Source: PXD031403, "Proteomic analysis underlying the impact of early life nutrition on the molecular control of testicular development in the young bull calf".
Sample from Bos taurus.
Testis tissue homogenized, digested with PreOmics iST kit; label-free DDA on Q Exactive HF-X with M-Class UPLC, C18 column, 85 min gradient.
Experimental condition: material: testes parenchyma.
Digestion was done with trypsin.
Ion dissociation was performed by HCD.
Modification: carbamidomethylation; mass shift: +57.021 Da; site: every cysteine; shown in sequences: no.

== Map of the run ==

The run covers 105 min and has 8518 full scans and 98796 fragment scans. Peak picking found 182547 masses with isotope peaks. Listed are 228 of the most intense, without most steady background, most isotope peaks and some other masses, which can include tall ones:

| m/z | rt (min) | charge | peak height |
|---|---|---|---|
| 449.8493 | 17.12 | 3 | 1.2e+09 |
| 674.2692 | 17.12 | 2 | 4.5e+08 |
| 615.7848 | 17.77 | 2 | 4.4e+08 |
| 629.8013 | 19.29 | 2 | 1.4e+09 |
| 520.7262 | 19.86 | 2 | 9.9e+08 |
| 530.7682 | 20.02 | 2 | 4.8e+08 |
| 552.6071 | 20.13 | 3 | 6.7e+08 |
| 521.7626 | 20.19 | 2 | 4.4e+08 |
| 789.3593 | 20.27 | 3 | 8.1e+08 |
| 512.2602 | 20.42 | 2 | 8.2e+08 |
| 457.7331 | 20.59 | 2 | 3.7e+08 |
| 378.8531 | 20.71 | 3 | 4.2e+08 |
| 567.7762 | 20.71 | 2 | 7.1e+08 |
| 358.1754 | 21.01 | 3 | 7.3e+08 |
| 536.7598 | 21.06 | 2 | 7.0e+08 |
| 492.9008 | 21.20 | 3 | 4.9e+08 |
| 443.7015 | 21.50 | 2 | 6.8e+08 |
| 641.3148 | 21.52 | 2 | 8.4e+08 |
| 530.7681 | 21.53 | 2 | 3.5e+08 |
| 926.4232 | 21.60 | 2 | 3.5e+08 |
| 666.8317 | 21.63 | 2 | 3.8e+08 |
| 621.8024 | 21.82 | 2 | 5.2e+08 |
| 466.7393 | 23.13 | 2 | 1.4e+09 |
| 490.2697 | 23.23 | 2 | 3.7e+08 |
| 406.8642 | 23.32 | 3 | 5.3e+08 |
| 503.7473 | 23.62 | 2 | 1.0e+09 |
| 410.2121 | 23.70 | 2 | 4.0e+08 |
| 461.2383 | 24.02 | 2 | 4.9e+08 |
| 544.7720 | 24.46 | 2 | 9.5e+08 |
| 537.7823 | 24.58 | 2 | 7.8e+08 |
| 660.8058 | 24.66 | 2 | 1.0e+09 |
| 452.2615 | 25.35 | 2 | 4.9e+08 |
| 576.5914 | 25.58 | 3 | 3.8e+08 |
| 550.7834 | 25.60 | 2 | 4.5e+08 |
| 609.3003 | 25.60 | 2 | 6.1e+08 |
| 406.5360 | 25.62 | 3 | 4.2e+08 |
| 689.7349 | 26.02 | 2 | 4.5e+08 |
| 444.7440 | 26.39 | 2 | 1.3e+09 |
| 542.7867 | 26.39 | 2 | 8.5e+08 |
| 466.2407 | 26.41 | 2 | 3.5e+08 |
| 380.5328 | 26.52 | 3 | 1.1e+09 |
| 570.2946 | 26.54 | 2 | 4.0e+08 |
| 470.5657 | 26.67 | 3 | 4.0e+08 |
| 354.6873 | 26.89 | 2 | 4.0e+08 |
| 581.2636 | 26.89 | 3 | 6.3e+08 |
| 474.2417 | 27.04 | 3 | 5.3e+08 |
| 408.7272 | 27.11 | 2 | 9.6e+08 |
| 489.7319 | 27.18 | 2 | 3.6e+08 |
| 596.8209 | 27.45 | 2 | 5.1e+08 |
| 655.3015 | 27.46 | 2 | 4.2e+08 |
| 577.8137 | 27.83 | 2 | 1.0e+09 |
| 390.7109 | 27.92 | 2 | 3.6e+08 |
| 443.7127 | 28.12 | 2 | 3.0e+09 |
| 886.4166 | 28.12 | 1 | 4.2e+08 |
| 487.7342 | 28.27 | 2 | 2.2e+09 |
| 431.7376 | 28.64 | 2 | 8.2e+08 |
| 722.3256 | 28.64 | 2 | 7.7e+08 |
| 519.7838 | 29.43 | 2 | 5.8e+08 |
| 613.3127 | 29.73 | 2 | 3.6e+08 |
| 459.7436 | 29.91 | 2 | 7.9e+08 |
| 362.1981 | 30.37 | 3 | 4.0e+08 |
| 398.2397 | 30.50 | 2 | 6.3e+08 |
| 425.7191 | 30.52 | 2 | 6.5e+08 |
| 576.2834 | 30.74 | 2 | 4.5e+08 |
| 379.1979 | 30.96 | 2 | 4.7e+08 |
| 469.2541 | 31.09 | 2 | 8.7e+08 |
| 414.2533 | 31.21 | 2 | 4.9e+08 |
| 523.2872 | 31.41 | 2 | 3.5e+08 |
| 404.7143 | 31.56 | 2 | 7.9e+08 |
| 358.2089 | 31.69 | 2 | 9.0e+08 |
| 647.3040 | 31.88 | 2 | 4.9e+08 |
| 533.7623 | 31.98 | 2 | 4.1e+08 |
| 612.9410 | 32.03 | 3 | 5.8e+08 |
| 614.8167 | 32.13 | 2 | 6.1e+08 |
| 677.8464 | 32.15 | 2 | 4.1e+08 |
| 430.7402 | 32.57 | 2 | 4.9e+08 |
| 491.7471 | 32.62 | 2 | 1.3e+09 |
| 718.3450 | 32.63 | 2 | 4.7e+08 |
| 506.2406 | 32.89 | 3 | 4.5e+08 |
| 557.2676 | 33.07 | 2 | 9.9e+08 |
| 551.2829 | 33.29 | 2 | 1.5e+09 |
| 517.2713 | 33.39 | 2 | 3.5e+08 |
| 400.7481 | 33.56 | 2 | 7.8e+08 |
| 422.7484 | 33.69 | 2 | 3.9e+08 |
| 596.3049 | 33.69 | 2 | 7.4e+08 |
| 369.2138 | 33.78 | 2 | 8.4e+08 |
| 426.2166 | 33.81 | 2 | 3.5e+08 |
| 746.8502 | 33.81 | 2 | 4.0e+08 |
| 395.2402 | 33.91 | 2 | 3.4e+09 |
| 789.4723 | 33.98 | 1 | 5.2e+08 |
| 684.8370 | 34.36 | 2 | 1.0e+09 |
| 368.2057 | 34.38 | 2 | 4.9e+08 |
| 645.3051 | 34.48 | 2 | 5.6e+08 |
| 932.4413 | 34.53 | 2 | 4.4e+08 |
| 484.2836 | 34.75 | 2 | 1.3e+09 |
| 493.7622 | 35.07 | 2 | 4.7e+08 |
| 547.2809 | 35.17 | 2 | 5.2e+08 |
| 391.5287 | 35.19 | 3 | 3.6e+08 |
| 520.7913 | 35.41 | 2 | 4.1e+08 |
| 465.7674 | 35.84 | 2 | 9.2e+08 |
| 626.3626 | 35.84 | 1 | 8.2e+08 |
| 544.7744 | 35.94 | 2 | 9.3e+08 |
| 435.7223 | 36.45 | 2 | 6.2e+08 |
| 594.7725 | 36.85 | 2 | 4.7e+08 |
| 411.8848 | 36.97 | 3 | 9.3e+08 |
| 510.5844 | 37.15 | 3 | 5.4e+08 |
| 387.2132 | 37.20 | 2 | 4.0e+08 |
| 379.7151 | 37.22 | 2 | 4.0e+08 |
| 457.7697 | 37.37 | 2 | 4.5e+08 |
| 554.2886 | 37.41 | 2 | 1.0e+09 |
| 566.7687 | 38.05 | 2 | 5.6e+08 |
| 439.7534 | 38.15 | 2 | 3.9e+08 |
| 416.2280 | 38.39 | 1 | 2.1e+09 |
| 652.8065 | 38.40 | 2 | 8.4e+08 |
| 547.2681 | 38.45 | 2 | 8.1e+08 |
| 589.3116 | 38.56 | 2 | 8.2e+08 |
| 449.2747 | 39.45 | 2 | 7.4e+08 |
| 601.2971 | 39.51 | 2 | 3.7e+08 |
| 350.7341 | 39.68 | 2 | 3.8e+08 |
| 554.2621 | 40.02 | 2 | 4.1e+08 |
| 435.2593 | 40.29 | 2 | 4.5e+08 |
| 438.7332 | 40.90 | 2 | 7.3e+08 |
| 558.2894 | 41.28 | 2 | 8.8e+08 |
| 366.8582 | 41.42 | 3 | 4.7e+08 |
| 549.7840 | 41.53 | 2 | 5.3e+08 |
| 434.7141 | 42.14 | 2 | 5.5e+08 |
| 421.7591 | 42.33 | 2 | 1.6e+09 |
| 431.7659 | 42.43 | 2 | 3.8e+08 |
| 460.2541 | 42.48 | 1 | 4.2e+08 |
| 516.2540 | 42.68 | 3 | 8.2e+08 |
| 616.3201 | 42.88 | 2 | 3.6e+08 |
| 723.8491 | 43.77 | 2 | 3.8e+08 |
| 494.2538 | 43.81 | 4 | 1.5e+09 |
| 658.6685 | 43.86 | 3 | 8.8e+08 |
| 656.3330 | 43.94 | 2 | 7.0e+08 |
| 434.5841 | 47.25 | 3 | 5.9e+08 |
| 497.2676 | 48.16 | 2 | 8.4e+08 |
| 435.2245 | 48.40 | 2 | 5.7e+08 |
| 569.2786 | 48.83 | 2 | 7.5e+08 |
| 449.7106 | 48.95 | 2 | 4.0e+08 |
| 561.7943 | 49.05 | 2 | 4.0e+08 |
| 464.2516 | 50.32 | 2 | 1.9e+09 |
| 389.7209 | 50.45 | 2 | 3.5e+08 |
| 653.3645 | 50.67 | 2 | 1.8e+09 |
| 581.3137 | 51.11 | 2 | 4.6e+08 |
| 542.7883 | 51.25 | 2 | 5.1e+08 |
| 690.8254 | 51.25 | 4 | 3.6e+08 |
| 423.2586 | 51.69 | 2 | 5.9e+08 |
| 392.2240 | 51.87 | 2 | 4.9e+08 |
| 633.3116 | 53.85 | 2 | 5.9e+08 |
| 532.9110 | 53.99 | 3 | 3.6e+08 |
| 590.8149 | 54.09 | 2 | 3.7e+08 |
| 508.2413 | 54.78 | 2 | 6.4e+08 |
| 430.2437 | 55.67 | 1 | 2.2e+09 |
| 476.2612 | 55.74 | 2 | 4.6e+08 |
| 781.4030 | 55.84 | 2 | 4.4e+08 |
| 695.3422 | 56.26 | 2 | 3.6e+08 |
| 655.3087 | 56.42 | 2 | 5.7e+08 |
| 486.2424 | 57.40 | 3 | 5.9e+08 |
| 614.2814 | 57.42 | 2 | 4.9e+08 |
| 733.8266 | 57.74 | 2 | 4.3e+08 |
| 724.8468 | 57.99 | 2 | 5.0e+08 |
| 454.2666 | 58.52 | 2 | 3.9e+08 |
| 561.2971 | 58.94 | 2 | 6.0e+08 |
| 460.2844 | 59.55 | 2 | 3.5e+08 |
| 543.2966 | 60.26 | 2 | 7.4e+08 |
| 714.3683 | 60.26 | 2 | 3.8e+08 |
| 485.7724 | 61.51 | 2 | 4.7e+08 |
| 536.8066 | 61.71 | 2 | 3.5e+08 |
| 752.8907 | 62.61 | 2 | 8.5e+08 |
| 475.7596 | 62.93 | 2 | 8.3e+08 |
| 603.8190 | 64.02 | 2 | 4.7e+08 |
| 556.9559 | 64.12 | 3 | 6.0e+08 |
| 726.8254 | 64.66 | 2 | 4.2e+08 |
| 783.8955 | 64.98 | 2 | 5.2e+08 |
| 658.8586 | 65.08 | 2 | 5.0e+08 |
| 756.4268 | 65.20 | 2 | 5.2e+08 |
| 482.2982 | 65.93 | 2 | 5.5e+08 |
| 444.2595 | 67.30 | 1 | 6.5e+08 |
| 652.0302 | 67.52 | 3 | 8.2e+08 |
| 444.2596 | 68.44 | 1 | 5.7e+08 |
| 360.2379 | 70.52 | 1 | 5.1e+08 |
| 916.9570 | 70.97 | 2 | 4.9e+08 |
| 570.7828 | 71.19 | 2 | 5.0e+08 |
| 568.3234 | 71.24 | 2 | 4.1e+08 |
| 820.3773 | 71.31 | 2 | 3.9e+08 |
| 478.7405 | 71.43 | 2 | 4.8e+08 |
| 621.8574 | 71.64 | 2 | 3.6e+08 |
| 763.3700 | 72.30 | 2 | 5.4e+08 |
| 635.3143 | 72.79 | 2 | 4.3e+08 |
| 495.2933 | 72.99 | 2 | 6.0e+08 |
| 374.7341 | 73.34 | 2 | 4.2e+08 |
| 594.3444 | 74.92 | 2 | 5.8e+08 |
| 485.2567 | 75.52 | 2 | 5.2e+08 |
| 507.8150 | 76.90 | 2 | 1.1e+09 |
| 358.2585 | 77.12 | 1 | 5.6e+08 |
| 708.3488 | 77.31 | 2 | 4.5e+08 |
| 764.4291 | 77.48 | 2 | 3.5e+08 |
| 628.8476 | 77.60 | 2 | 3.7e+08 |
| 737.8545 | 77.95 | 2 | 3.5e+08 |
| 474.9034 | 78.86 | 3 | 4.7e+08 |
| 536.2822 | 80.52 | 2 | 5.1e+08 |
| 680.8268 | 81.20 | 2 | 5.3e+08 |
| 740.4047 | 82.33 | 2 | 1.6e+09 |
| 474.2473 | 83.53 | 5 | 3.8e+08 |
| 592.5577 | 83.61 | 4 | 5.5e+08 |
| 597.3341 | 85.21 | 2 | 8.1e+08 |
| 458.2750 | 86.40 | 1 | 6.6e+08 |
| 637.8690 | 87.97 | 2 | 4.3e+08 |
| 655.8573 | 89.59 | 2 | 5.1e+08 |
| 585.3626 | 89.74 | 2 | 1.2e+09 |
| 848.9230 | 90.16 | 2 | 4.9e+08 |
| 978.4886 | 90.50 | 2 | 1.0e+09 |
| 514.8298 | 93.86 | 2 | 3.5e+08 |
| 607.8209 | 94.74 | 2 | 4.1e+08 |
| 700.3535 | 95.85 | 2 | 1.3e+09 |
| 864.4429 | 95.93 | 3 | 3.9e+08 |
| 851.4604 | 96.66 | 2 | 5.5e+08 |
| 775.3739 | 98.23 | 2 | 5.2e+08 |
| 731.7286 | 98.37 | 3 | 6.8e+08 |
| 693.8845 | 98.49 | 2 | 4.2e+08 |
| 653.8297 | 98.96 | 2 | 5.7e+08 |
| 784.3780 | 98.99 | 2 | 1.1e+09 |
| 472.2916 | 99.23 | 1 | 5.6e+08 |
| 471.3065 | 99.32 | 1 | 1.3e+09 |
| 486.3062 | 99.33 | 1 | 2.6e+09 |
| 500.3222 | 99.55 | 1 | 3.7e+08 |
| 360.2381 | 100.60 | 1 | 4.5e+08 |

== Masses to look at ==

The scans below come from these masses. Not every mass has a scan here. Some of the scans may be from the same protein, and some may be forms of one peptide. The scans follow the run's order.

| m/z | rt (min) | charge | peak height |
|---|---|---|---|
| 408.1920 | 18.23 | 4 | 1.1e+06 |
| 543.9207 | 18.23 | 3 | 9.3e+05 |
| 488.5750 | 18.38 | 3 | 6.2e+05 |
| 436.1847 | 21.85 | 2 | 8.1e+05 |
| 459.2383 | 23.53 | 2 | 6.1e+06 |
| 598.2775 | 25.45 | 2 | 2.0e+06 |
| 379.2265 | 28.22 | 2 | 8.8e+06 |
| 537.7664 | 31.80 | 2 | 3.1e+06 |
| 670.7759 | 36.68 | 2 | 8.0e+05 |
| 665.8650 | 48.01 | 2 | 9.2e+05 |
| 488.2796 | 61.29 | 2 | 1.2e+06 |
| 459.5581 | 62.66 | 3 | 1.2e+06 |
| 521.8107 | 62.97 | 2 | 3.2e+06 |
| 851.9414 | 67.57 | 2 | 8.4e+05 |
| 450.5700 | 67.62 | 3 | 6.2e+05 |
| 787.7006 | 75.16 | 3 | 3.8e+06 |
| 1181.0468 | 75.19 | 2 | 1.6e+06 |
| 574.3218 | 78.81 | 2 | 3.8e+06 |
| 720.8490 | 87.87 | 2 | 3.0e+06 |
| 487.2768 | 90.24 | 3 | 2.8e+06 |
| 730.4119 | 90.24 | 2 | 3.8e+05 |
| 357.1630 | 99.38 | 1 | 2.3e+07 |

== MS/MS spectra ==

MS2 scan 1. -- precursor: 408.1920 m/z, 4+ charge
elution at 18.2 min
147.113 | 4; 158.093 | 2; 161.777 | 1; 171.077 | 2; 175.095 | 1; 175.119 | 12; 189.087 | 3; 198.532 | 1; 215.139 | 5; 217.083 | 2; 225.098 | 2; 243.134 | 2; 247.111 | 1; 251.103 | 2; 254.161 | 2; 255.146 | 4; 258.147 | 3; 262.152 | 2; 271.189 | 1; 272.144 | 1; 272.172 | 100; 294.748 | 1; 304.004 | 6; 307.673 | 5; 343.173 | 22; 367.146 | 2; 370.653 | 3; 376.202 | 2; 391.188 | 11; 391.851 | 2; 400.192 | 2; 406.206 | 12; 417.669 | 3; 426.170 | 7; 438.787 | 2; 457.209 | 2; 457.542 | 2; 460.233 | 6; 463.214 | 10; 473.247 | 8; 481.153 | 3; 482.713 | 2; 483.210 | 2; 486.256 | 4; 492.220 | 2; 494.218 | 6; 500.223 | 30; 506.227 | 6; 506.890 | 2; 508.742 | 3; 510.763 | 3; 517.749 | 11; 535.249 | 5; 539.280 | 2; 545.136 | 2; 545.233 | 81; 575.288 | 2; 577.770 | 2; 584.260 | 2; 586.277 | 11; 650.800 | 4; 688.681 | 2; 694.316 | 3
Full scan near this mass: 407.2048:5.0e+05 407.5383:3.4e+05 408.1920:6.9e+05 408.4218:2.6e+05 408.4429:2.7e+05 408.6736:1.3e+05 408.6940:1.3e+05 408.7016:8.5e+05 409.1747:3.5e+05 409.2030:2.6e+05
Matches: {"LESEHDRDLEGSSR": 0.99}
Source protein: Zinc finger CCCH-type containing 13 (ZC3H13, A0AAA9TT40)
Fragment ions: y1-17 158.093; y3^2+ 175.095; y1 175.119; a2 215.139; b2 243.134; y2 262.152; y10^3+ 391.188; y4 406.206; y8^2+ 460.233; y12^3+ 463.214; b8-18^2+ 482.713; y13^3+ 506.227; y9-18^2+ 508.742; y9^2+ 517.749; y5 535.249; y10-17^2+ 577.770; y10^2+ 586.277; y11^2+ 650.800; y12^2+ 694.316

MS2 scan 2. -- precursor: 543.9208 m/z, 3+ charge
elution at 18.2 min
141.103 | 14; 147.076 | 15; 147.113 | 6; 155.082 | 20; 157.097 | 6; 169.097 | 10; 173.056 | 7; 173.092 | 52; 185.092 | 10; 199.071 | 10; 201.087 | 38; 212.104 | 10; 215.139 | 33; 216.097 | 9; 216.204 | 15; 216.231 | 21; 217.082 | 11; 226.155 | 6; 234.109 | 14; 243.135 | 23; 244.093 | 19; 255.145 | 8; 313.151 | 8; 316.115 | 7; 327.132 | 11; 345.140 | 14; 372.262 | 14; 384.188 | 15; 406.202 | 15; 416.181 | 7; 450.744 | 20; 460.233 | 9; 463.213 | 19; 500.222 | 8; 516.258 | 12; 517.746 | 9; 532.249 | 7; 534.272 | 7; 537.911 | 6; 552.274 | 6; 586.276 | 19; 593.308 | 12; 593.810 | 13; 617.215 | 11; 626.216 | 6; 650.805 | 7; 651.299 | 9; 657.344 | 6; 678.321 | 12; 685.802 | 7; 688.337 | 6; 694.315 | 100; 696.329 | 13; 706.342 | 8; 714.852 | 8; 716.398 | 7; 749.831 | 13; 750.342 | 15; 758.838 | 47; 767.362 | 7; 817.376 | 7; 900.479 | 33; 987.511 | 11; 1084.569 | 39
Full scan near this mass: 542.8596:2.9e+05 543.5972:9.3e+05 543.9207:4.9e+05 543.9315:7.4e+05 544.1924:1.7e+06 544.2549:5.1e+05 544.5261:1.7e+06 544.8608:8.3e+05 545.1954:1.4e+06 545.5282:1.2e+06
The same neutral mass as scan 1, at another charge and at about the same time. Shared peaks include scan 1's b2, y4, y8^2+, y9^2+, y10^2+, y11^2+, y12^2+ and y12^3+.
Matches: {"LESEHDRDLEGSSR": 0.99}
Source protein: Zinc finger CCCH-type containing 13 (ZC3H13, A0AAA9TT40)
Fragment ions: a2 215.139; b2 243.135; y4 406.202; y8^2+ 460.233; y12^3+ 463.213; y9^2+ 517.746; precursor-18^3+ 537.911; y10^2+ 586.276; y11^2+ 650.805; y12-17^2+ 685.802; y12^2+ 694.315; y13-18^2+ 749.831; y13^2+ 758.838
Likely interfering peptide: AEDGATPSPSNETPKK/3 at m/z 543.60, with y1 147.113; b2 201.087; b3 316.115; y3 372.262; y6 716.398; y8 900.479; y9 987.511; y10 1084.569

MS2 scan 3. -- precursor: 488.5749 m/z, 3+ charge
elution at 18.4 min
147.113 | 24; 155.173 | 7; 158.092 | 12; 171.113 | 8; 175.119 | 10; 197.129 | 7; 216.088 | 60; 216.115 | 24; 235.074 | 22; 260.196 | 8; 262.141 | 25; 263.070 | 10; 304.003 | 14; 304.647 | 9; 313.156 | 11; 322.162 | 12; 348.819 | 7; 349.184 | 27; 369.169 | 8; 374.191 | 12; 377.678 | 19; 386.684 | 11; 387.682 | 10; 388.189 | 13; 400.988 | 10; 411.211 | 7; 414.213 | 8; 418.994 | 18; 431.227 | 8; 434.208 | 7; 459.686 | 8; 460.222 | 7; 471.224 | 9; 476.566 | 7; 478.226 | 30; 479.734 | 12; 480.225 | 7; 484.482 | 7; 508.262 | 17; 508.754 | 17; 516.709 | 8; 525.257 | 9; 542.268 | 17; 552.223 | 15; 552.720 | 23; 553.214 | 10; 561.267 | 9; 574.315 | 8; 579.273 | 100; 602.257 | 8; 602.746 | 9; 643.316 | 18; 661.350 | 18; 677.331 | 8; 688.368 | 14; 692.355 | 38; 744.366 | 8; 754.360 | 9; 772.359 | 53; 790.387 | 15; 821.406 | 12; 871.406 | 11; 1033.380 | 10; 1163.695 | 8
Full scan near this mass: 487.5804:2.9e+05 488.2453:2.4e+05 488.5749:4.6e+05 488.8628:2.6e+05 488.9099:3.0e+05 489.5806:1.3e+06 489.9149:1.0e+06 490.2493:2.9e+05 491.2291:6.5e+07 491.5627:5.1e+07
Matches: {"QREQTEITESSR": 0.99}
Source protein: Zinc finger CCCH-type containing 13 (ZC3H13, A0AAA9TT40)
Fragment ions: y1-17 158.092; y1 175.119; b5-18^2+ 313.156; b5^2+ 322.162; y3 349.184; b6-18^2+ 377.678; b6^2+ 386.684; b3 414.213; y4 478.226; b4 542.268; y5-18 561.267; y5 579.273; b5 643.316; y6 692.355; a6 744.366; b6 772.359; y7 821.406

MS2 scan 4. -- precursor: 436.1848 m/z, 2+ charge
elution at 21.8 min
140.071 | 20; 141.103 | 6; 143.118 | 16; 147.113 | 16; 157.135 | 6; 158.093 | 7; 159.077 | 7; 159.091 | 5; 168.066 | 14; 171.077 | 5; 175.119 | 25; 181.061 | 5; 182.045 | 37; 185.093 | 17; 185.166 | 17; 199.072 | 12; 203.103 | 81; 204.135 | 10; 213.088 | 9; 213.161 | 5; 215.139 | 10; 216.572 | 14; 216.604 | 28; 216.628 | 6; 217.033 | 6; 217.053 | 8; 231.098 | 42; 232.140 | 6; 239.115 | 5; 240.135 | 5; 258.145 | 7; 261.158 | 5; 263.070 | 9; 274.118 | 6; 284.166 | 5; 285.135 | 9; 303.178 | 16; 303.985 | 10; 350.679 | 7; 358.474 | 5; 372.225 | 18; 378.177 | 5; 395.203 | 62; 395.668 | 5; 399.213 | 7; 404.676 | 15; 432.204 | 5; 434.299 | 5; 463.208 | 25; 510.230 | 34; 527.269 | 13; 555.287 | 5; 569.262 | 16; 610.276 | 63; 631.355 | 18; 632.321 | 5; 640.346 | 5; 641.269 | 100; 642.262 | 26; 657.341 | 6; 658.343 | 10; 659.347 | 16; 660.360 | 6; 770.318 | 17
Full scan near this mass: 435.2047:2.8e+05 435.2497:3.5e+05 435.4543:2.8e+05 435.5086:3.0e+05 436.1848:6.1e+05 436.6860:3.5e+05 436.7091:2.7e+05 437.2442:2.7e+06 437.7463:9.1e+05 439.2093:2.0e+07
Matches: {"TEMDGYR": 0.98}
Source protein: UDP-glucose ceramide glucosyltransferase-like 1 (UGGT2, A0AAA9RVW3)
Fragment ions: y1-17 158.093; y1 175.119; a2 203.103; b2-18 213.088; b2 231.098; y3-17 378.177; y3 395.203; y4 510.230; y5 641.269; y6 770.318

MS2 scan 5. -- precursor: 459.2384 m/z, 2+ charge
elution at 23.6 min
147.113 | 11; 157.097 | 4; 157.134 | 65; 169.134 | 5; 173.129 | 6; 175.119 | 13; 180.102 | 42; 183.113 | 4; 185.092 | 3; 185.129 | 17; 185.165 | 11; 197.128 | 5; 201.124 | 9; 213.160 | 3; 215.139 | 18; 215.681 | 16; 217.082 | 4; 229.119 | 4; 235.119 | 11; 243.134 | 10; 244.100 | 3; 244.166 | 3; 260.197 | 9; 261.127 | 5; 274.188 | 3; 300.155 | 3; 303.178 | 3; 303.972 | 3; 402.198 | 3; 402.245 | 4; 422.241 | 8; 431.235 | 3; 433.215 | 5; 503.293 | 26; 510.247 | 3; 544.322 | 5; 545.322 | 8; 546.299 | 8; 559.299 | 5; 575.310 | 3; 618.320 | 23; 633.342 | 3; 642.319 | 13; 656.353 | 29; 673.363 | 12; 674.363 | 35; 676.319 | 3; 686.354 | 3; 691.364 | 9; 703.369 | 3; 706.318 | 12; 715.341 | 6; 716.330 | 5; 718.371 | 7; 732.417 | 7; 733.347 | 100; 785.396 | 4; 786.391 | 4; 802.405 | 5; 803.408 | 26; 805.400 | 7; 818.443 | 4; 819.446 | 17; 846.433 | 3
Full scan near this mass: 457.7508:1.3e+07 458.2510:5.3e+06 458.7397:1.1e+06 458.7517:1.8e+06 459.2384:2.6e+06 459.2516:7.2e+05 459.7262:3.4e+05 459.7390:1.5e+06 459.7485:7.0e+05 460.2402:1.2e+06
Matches: {"ALDDTQVR": 0.99}
Source protein: UDP-glucose ceramide glucosyltransferase-like 1 (UGGT2, A0AAA9RVW3)
Fragment ions: a2 157.134; y1 175.119; b2 185.129; y2 274.188; b3 300.155; y3 402.245; y4 503.293; y5 618.320; y6-18 715.341; y6 733.347; y7 846.433

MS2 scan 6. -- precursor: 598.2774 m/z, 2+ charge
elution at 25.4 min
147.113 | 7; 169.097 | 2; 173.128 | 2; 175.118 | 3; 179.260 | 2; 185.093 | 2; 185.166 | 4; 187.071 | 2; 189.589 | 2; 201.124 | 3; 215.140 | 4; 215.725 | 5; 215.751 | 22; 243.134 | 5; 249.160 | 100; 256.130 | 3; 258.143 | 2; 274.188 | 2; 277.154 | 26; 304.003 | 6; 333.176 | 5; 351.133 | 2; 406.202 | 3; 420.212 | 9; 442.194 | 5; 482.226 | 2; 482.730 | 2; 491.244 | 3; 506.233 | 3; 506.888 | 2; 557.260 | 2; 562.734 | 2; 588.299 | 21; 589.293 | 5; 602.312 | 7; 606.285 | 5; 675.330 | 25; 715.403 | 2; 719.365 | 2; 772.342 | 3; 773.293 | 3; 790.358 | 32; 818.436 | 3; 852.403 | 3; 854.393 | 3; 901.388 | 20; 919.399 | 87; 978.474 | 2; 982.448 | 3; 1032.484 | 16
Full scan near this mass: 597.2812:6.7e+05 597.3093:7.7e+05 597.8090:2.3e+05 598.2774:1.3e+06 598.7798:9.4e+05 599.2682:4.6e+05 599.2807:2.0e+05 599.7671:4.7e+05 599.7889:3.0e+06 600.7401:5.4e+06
Matches: {"YLEDSPASGEK": 0.99}
Source protein: Lanosterol 14-alpha demethylase (CYP51A1, Q4PJW3)
Fragment ions: y1 147.113; int. PA 169.097; int. SP 185.093; int. GE 187.071; int. LE-28 215.140; int. LE 243.134; a2 249.160; int. SPA 256.130; y2-18 258.143; b2 277.154; y3 333.176; b3 406.202; y4 420.212; int. PASGE 442.194; y5 491.244; y6 588.299; y7 675.330; y8-18 772.342; y8 790.358; y9-18 901.388; y9 919.399; y10 1032.484

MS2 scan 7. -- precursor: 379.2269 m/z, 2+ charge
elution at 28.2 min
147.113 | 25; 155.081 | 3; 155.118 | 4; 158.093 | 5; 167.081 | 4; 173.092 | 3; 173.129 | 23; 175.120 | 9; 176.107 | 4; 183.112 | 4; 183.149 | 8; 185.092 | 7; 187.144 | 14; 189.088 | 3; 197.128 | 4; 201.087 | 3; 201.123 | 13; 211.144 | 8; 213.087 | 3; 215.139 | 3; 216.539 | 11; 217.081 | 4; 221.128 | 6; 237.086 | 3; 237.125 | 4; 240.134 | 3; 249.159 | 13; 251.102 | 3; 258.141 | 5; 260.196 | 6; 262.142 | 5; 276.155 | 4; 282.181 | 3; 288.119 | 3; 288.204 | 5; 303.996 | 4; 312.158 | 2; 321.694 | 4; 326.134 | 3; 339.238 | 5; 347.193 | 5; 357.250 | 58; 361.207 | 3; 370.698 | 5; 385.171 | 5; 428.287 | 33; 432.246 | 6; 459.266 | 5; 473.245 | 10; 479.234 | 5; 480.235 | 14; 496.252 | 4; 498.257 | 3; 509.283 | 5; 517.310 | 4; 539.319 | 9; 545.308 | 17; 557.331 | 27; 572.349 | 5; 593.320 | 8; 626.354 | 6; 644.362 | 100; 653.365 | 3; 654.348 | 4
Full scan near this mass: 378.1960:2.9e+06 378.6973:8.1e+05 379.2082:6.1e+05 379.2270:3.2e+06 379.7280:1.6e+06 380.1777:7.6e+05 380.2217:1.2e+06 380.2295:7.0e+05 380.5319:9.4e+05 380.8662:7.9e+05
Matches: {"LSEAPLK": 0.99}
Source protein: UDP-glucose ceramide glucosyltransferase-like 1 (UGGT2, A0AAA9RVW3)
Fragment ions: y1 147.113; int. EA-28 173.092; a2 173.129; b2-18 183.112; int. PL-28 183.149; int. SE-28 189.088; int. EA 201.087; b2 201.123; int. PL 211.144; int. SE 217.081; y2 260.196; int. APL 282.181; int. SEA 288.119; b3-18 312.158; y3-18 339.238; y3 357.250; int. SEAP 385.171; y4 428.287; b5 498.257; y5-18 539.319; y5 557.331; y6-18 626.354; y6 644.362

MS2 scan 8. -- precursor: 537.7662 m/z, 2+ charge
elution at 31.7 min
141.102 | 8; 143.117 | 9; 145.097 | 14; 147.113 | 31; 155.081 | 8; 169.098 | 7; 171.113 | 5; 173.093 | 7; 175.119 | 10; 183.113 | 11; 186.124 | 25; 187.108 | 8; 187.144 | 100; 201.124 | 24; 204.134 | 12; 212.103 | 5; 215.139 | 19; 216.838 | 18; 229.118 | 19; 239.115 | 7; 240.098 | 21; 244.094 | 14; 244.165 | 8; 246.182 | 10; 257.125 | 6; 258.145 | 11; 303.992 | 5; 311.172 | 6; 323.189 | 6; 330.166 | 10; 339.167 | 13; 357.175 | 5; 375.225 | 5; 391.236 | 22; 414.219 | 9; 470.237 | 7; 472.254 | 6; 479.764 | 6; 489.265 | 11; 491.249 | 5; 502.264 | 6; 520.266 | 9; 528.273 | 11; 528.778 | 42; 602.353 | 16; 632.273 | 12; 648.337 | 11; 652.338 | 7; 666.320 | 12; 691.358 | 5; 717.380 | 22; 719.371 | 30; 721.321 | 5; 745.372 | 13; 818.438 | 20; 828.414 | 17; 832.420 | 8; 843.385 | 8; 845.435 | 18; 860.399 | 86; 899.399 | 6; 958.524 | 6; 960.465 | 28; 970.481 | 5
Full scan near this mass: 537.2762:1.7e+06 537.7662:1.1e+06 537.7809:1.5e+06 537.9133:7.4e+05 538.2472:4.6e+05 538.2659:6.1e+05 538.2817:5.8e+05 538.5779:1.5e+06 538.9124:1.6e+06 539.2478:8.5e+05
Matches: {"TIDLCNNPK": 0.99}
Source protein: UDP-glucose ceramide glucosyltransferase-like 1 (UGGT2, A0AAA9RVW3)
Fragment ions: y1 147.113; a2 187.144; b2 215.139; y2 244.165; b3 330.166; y4 472.254; y5 632.273; y6 745.372; y7 860.399

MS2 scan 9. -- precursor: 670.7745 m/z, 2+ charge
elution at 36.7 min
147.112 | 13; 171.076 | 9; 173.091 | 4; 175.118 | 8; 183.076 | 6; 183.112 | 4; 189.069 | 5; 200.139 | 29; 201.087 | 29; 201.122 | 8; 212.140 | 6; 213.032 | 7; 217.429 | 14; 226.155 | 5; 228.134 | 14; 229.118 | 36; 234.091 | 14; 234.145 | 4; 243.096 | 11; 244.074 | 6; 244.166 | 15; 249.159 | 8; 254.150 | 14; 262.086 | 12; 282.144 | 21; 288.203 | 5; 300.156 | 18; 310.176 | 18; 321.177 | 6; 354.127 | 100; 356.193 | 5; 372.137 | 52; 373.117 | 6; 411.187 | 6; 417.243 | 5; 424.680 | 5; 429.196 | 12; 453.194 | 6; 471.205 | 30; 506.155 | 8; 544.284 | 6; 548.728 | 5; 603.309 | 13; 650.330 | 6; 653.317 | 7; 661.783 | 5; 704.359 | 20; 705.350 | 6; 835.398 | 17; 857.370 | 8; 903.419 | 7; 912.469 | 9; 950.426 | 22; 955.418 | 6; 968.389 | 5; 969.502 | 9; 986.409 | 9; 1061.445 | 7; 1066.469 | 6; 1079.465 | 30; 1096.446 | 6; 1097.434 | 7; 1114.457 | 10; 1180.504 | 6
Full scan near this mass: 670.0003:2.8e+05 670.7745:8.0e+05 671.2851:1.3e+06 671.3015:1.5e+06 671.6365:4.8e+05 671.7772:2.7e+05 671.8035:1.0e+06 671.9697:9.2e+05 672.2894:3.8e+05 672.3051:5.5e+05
Matches: {"CTEDMTADELR": 0.99}
Source protein: TAR DNA-binding protein 43 (TARDBP, G3MX91)
Fragment ions: y1 175.118; a2 234.091; b2-18 244.074; b2 262.086; y2 288.203; b3-18 373.117; y3 417.243; int. ADEL 429.196; b4 506.155; y5 603.309; y6 704.359; y7 835.398; y8 950.426; y9-18 1061.445; y9 1079.465; y10 1180.504

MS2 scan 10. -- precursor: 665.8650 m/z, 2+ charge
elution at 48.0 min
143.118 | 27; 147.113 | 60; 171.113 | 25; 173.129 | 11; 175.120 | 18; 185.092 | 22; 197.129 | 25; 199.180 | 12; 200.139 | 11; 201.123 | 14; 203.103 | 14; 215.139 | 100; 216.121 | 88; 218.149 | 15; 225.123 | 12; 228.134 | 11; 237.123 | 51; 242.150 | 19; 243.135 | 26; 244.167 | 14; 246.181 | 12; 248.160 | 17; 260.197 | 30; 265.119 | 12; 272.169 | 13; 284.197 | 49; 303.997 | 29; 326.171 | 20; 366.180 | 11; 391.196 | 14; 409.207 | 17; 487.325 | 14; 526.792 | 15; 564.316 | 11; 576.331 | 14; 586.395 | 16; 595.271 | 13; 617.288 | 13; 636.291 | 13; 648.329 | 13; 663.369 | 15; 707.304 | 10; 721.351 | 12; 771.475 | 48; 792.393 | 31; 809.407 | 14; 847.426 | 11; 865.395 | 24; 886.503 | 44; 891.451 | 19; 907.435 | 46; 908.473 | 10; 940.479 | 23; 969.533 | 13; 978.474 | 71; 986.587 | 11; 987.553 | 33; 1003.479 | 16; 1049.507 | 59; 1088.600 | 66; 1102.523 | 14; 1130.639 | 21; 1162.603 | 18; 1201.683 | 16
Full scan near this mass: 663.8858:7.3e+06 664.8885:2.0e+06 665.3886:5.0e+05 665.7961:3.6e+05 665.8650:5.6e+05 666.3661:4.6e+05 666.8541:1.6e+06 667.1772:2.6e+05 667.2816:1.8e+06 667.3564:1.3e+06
Matches: {"EITTDGQVQVLK": 0.99}
Source protein: Importin-11 (IPO11, E1BEW3)
Fragment ions: y1 147.113; a2 215.139; b2-18 225.123; b2 243.135; y2 260.197; b3-18 326.171; y4 487.325; y5 586.395; y7 771.475; y8 886.503; y9-18 969.533; y9 987.553; y10 1088.600; y11 1201.683
Likely interfering peptide: GILAADESTGSIAK/2 at m/z 666.85, with b2 171.113; y2 218.149; b3 284.197; y7 663.369; y9 907.435; y10 978.474; y12 1162.603

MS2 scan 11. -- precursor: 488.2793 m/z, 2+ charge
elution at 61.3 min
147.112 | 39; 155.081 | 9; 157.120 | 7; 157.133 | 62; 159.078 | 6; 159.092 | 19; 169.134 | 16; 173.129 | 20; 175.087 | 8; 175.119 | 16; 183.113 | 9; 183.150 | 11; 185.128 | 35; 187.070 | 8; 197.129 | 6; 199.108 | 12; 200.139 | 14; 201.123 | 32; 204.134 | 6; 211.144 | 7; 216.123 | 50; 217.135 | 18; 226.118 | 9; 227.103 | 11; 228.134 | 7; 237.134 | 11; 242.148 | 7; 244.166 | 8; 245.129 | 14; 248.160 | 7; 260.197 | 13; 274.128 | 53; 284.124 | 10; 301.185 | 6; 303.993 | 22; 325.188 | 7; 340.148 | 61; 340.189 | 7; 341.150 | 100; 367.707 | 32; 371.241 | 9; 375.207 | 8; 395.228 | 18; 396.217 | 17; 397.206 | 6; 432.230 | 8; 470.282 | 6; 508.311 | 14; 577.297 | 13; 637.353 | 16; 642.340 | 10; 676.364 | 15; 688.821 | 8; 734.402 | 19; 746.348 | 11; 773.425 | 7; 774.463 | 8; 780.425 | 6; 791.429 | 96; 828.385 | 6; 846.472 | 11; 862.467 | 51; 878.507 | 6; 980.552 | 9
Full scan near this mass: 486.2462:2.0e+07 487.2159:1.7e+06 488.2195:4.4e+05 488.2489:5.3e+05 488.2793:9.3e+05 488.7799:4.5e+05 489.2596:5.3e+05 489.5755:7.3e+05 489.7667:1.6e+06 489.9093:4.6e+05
Matches: {"LAGPELFTK": 0.99}
Source protein: Zinc finger CCCH-type containing 13 (ZC3H13, A0AAA9TT40)
Fragment ions: y1 147.112; a2 157.133; b2 185.128; int. AGP 226.118; b3 242.148; y2 248.160; int. GPE 284.124; y6^2+ 367.707; y3 395.228; y7^2+ 396.217; int. GPEL 397.206; y4 508.311; y5 637.353; y6 734.402; y7-18 773.425; y7 791.429; y8 862.467

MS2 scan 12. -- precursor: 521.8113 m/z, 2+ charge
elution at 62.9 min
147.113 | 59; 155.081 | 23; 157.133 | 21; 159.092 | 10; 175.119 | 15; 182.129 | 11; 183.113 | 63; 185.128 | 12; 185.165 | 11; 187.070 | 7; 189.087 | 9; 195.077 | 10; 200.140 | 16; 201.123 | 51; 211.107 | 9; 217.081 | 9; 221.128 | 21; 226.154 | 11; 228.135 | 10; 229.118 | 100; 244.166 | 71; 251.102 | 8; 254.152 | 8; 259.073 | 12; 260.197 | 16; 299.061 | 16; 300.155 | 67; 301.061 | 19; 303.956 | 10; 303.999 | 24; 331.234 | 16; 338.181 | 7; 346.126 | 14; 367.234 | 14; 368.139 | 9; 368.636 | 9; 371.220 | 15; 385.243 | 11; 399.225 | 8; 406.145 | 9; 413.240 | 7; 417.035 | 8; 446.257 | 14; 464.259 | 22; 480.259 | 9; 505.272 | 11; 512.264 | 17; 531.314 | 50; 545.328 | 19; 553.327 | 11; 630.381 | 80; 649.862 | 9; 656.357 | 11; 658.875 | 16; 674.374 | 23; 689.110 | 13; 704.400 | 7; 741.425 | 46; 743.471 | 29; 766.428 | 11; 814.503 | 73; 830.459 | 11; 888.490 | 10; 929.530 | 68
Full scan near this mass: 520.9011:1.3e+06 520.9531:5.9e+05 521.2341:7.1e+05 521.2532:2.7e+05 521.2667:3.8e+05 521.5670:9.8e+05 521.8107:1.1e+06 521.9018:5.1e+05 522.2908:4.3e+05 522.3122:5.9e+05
Matches: {"IDALVSSLPK": 0.99}
Source protein: UDP-glucose ceramide glucosyltransferase-like 1 (UGGT2, A0AAA9RVW3)
Fragment ions: y1 147.113; int. AL-28 157.133; int. AL 185.128; int. DA 187.070; a2 201.123; b2-18 211.107; y2-18 226.154; b2 229.118; y2 244.166; b3 300.155; a4 385.243; int. DALV 399.225; b4 413.240; y5 531.314; y6 630.381; y7 743.471; y8 814.503; y9 929.530

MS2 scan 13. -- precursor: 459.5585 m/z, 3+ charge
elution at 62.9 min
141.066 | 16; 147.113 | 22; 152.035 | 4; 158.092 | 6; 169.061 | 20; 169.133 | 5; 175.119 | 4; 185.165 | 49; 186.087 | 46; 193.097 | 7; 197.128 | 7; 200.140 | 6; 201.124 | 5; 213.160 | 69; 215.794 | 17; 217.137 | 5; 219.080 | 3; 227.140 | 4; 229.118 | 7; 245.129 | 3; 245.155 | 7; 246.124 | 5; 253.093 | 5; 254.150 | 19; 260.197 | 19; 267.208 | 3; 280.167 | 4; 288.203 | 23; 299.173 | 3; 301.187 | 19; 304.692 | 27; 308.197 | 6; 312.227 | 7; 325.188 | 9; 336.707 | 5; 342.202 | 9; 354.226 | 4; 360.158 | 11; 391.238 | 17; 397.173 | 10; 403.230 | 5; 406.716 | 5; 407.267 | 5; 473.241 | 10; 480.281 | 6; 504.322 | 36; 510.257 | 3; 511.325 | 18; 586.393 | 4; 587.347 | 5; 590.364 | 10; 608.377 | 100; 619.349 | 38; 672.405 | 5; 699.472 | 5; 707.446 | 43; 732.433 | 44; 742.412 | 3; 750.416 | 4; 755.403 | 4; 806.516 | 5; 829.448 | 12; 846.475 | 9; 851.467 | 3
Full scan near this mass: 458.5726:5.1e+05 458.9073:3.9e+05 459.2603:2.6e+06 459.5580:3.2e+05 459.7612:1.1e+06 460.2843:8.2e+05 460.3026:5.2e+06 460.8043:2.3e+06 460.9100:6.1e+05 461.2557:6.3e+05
Matches: {"SWDHTYALDIR": 0.90}
Source protein: UDP-glucose ceramide glucosyltransferase-like 1 (UGGT2, A0AAA9RVW3)
Fragment ions: y1-17 158.092; y1 175.119; a2 246.124; y2 288.203; y3 403.230; y5 587.347; y6 750.416; y7 851.467
Likely interfering peptide: ANLDIMIK/2 at m/z 459.26, with y1 147.113; b2 186.087; y2 260.197; b3 299.173; y3 391.238; y4 504.322; y5 619.349; y6 732.433; y7 846.475

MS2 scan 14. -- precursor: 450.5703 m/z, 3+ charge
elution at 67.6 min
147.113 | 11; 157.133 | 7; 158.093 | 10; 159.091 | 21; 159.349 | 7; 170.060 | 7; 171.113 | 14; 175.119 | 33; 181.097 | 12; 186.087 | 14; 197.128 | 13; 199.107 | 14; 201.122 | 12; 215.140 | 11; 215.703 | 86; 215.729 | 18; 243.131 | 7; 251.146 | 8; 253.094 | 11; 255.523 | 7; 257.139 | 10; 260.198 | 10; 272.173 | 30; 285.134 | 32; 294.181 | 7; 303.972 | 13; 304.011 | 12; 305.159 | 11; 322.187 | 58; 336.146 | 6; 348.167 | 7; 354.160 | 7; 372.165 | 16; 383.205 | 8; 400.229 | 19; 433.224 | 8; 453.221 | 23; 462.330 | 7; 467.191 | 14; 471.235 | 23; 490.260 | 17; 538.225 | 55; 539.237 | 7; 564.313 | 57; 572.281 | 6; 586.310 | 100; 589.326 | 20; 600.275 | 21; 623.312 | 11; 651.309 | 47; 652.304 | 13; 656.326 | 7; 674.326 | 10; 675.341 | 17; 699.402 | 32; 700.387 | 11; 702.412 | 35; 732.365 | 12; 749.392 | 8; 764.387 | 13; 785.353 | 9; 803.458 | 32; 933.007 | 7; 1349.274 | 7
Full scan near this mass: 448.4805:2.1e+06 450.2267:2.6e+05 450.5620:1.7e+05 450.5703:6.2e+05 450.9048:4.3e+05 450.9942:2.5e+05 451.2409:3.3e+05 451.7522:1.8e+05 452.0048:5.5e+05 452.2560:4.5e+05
Matches: {"HDVDALLWQPR": 0.99}
Source protein: NudC domain-containing protein 1 (NUDCD1, E1BLF7)
Fragment ions: y1-17 158.093; immonium W 159.091; y1 175.119; b2 253.094; y2 272.173; y3-17 383.205; y3 400.229; b4 467.191; b5 538.225; y4 586.310; a6 623.312; b6 651.309; y5 699.402; b7 764.387
Likely interfering peptide: HFSVEGQLEFR/3 at m/z 450.23, with b2 285.134; y2 322.187; b3 372.165; b4 471.235; y4 564.313; b5 600.275; y6 749.392; b7 785.353

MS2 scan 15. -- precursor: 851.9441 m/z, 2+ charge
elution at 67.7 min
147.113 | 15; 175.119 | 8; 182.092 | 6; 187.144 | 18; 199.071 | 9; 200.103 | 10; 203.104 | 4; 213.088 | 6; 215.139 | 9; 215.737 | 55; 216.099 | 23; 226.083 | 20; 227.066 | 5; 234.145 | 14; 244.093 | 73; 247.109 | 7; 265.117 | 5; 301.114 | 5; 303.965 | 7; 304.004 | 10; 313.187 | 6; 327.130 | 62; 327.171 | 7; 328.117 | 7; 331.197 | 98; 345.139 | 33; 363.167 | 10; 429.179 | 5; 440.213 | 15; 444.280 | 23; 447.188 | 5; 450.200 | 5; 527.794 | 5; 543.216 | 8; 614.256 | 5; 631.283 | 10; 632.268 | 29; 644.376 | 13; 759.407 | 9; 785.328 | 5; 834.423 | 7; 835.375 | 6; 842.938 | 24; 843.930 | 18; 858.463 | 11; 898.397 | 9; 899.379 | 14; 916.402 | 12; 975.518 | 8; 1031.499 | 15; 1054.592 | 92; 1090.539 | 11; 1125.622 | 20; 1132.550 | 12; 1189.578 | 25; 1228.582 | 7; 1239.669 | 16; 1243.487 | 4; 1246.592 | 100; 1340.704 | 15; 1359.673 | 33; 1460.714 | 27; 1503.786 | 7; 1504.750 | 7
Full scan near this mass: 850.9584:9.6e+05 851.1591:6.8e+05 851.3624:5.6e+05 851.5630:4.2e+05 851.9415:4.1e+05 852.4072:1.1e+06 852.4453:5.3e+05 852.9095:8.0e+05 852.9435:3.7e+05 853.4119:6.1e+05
Matches: {"QAYTNAPVVDNELLR": 0.99}
Source protein: Zinc finger CCCH-type containing 13 (ZC3H13, A0AAA9TT40)
Fragment ions: y1 175.119; b2-18 182.092; b2 200.103; b3 363.167; b4-17 447.188; int. AYTN 450.200; y9^2+ 527.794; b6-18 631.283; b6-17 632.268; y5 644.376; y6 759.407; precursor-18^2+ 842.938; y7 858.463; y9 1054.592; y10 1125.622; y11 1239.669; y12 1340.704; y13 1503.786

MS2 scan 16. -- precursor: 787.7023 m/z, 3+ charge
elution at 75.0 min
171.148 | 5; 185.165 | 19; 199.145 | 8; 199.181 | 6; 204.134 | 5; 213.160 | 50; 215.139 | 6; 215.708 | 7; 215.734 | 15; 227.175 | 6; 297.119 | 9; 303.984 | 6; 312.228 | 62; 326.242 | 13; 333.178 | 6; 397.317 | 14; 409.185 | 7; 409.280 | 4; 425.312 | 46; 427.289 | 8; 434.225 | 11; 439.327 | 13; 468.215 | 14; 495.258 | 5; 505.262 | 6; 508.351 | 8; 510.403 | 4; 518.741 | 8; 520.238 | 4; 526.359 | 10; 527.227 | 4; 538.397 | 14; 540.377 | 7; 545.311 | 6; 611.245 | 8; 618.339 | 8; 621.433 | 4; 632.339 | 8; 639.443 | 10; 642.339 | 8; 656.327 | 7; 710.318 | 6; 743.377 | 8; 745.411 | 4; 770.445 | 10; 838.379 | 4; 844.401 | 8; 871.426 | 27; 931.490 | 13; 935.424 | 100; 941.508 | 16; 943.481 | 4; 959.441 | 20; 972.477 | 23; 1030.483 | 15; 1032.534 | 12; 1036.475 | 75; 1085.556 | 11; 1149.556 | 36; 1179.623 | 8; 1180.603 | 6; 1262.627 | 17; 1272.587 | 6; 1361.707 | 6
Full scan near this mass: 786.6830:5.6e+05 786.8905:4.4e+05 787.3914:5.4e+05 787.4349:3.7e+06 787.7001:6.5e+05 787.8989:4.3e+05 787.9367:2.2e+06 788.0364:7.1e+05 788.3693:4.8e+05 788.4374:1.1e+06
Matches: {"TTQETIDQTANQASETFSGFGK": 0.90}
Source protein: Adiposis regulatory factor (ADIRF, Q2NKR5)
Fragment ions: y2 204.134; y5 495.258; b6-18 656.327; y7 743.377; y9 959.441; y10 1030.483; y12 1272.587

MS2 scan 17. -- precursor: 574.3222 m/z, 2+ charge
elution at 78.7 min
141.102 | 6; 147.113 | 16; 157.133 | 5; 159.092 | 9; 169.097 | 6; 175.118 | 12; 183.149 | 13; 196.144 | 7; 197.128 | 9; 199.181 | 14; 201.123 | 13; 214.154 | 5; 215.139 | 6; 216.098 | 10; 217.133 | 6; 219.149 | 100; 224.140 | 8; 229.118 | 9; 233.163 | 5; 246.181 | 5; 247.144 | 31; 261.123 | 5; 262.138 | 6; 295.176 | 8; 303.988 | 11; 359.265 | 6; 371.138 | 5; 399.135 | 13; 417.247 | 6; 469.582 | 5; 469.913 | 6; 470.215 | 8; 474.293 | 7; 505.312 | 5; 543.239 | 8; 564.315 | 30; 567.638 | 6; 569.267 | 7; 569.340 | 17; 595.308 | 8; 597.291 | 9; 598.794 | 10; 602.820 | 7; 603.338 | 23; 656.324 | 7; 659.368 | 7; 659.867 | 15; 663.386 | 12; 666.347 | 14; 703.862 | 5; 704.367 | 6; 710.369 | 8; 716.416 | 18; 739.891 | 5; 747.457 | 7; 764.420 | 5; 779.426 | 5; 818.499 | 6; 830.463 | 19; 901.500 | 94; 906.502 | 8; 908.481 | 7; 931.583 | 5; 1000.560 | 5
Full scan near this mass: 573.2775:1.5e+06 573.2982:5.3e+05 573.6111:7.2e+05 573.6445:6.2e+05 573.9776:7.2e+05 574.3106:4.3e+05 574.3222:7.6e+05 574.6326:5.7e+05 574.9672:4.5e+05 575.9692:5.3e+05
Matches: {"FVANIEDIVK": 0.99}
Source protein: UDP-glucose ceramide glucosyltransferase-like 1 (UGGT2, A0AAA9RVW3)
Fragment ions: y1 147.113; int. DI-28 201.123; a2 219.149; int. DI 229.118; y2 246.181; b2 247.144; y3 359.265; y4 474.293; y5 603.338; y6 716.416; y7 830.463; y8 901.500; y9 1000.560
Likely interfering peptide: GFHQVPFGSTVFIER/3 at m/z 574.30, with y1 175.118; y3 417.247; b4 470.215; y4 564.315; y5 663.386; y8 908.481

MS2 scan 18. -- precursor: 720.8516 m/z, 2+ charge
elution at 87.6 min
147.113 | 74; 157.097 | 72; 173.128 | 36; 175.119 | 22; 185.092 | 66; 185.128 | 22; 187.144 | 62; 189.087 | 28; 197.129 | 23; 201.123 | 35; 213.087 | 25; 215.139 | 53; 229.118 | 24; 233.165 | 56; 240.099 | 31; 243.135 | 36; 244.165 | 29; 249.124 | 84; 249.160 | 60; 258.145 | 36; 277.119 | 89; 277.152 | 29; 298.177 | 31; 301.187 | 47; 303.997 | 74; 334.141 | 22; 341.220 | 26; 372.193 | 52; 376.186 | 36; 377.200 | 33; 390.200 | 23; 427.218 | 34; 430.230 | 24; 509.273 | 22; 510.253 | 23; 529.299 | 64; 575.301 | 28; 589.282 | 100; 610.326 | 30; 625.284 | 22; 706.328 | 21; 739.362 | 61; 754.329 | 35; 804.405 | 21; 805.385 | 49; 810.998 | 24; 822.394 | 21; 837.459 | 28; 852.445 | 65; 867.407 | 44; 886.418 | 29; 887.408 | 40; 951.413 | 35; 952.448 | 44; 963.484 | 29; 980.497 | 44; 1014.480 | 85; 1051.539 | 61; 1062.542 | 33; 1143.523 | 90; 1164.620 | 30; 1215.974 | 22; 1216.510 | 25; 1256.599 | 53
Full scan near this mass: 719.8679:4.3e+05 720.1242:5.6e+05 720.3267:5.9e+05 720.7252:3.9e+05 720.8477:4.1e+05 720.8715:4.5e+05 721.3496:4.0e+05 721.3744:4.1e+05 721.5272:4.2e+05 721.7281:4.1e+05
Matches: {"SPIEFLEDAYEK": 0.99}
Source protein: Lanosterol 14-alpha demethylase (CYP51A1, Q4PJW3)
Fragment ions: y1 147.113; a2 157.097; b2 185.092; y2-18 258.145; b3 298.177; int. IEF-18 372.193; int. IEF 390.200; b4 427.218; y4 510.253; y5 625.284; y6 754.329; y7 867.407; y8 1014.480; y9 1143.523; y10 1256.599

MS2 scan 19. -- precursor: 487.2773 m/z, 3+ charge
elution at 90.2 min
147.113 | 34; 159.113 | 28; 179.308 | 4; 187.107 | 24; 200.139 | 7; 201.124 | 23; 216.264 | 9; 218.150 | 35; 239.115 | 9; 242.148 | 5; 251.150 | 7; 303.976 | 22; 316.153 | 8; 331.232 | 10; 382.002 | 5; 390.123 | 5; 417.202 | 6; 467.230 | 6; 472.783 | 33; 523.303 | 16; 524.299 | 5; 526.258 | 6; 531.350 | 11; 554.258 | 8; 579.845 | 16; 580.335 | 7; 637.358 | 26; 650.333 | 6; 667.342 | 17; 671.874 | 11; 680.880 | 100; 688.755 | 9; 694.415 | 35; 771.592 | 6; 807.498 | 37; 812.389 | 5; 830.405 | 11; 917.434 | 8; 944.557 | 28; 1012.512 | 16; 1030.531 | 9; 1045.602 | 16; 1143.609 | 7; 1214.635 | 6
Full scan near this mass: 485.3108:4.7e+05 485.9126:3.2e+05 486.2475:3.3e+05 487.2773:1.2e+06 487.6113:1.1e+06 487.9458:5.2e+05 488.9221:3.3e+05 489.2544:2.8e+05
Matches: {"VSDLTHLYSLLAK": 0.99}
Source protein: ADP-ribosylhydrolase ARH1 (ADPRH, Q32KR8)
Fragment ions: y1 147.113; a2 159.113; b2 187.107; y2-18 200.139; y2-17 201.124; y2 218.150; int. TH 239.115; int. HL 251.150; y3 331.232; y8^2+ 472.783; y9^2+ 523.303; y5 531.350; y10^2+ 579.845; y11^2+ 637.358; y12-18^2+ 671.874; y12^2+ 680.880; y6 694.415; y7 807.498; y8 944.557; y9 1045.602

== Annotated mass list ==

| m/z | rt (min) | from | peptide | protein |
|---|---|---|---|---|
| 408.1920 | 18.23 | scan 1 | LESEHDRDLEGSSR | ZC3H13 |
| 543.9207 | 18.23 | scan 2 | LESEHDRDLEGSSR | ZC3H13 |
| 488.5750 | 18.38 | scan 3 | QREQTEITESSR | ZC3H13 |
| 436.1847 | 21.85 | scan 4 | TEMDGYR | UGGT2 |
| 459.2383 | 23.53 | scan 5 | ALDDTQVR | UGGT2 |
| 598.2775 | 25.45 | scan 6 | YLEDSPASGEK | CYP51A1 |
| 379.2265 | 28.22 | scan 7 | LSEAPLK | UGGT2 |
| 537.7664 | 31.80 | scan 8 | TIDLCNNPK | UGGT2 |
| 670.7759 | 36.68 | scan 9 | CTEDMTADELR | TARDBP |
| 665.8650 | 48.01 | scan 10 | EITTDGQVQVLK | IPO11 |
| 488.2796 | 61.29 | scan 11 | LAGPELFTK | ZC3H13 |
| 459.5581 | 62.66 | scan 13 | SWDHTYALDIR | UGGT2 |
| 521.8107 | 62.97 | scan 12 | IDALVSSLPK | UGGT2 |
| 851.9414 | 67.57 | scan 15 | QAYTNAPVVDNELLR | ZC3H13 |
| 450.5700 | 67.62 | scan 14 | HDVDALLWQPR | NUDCD1 |
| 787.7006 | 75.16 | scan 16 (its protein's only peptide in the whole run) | TTQETIDQTANQASETFSGFGK | ADIRF (rests on one peptide) |
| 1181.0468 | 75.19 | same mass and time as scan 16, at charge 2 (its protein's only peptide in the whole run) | TTQETIDQTANQASETFSGFGK | ADIRF (rests on one peptide) |
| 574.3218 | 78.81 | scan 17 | FVANIEDIVK | UGGT2 |
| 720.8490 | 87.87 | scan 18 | SPIEFLEDAYEK | CYP51A1 |
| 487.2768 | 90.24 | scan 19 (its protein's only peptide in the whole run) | VSDLTHLYSLLAK | ADPRH (rests on one peptide) |
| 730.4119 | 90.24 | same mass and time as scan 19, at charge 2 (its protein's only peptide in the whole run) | VSDLTHLYSLLAK | ADPRH (rests on one peptide) |
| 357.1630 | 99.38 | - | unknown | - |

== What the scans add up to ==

- Scans 1, 2, 3, 11 and 15: 4 peptides of Zinc finger CCCH-type containing 13 (ZC3H13, A0AAA9TT40). These scans cover residues 948-959, 1405-1418, 1547-1555 and 1628-1642 of its 1679 residues.
- Scans 4, 5, 7, 8, 12, 13 and 17: 7 peptides of UDP-glucose ceramide glucosyltransferase-like 1 (UGGT2, A0AAA9RVW3). These scans cover residues 243-250, 428-438, 900-909, 925-934, 1003-1009, 1366-1372 and 1465-1473 of its 1517 residues.
- Scans 6 and 18: 2 peptides of Lanosterol 14-alpha demethylase (CYP51A1, Q4PJW3). These scans cover residues 79-90 and 425-435 of its 502 residues.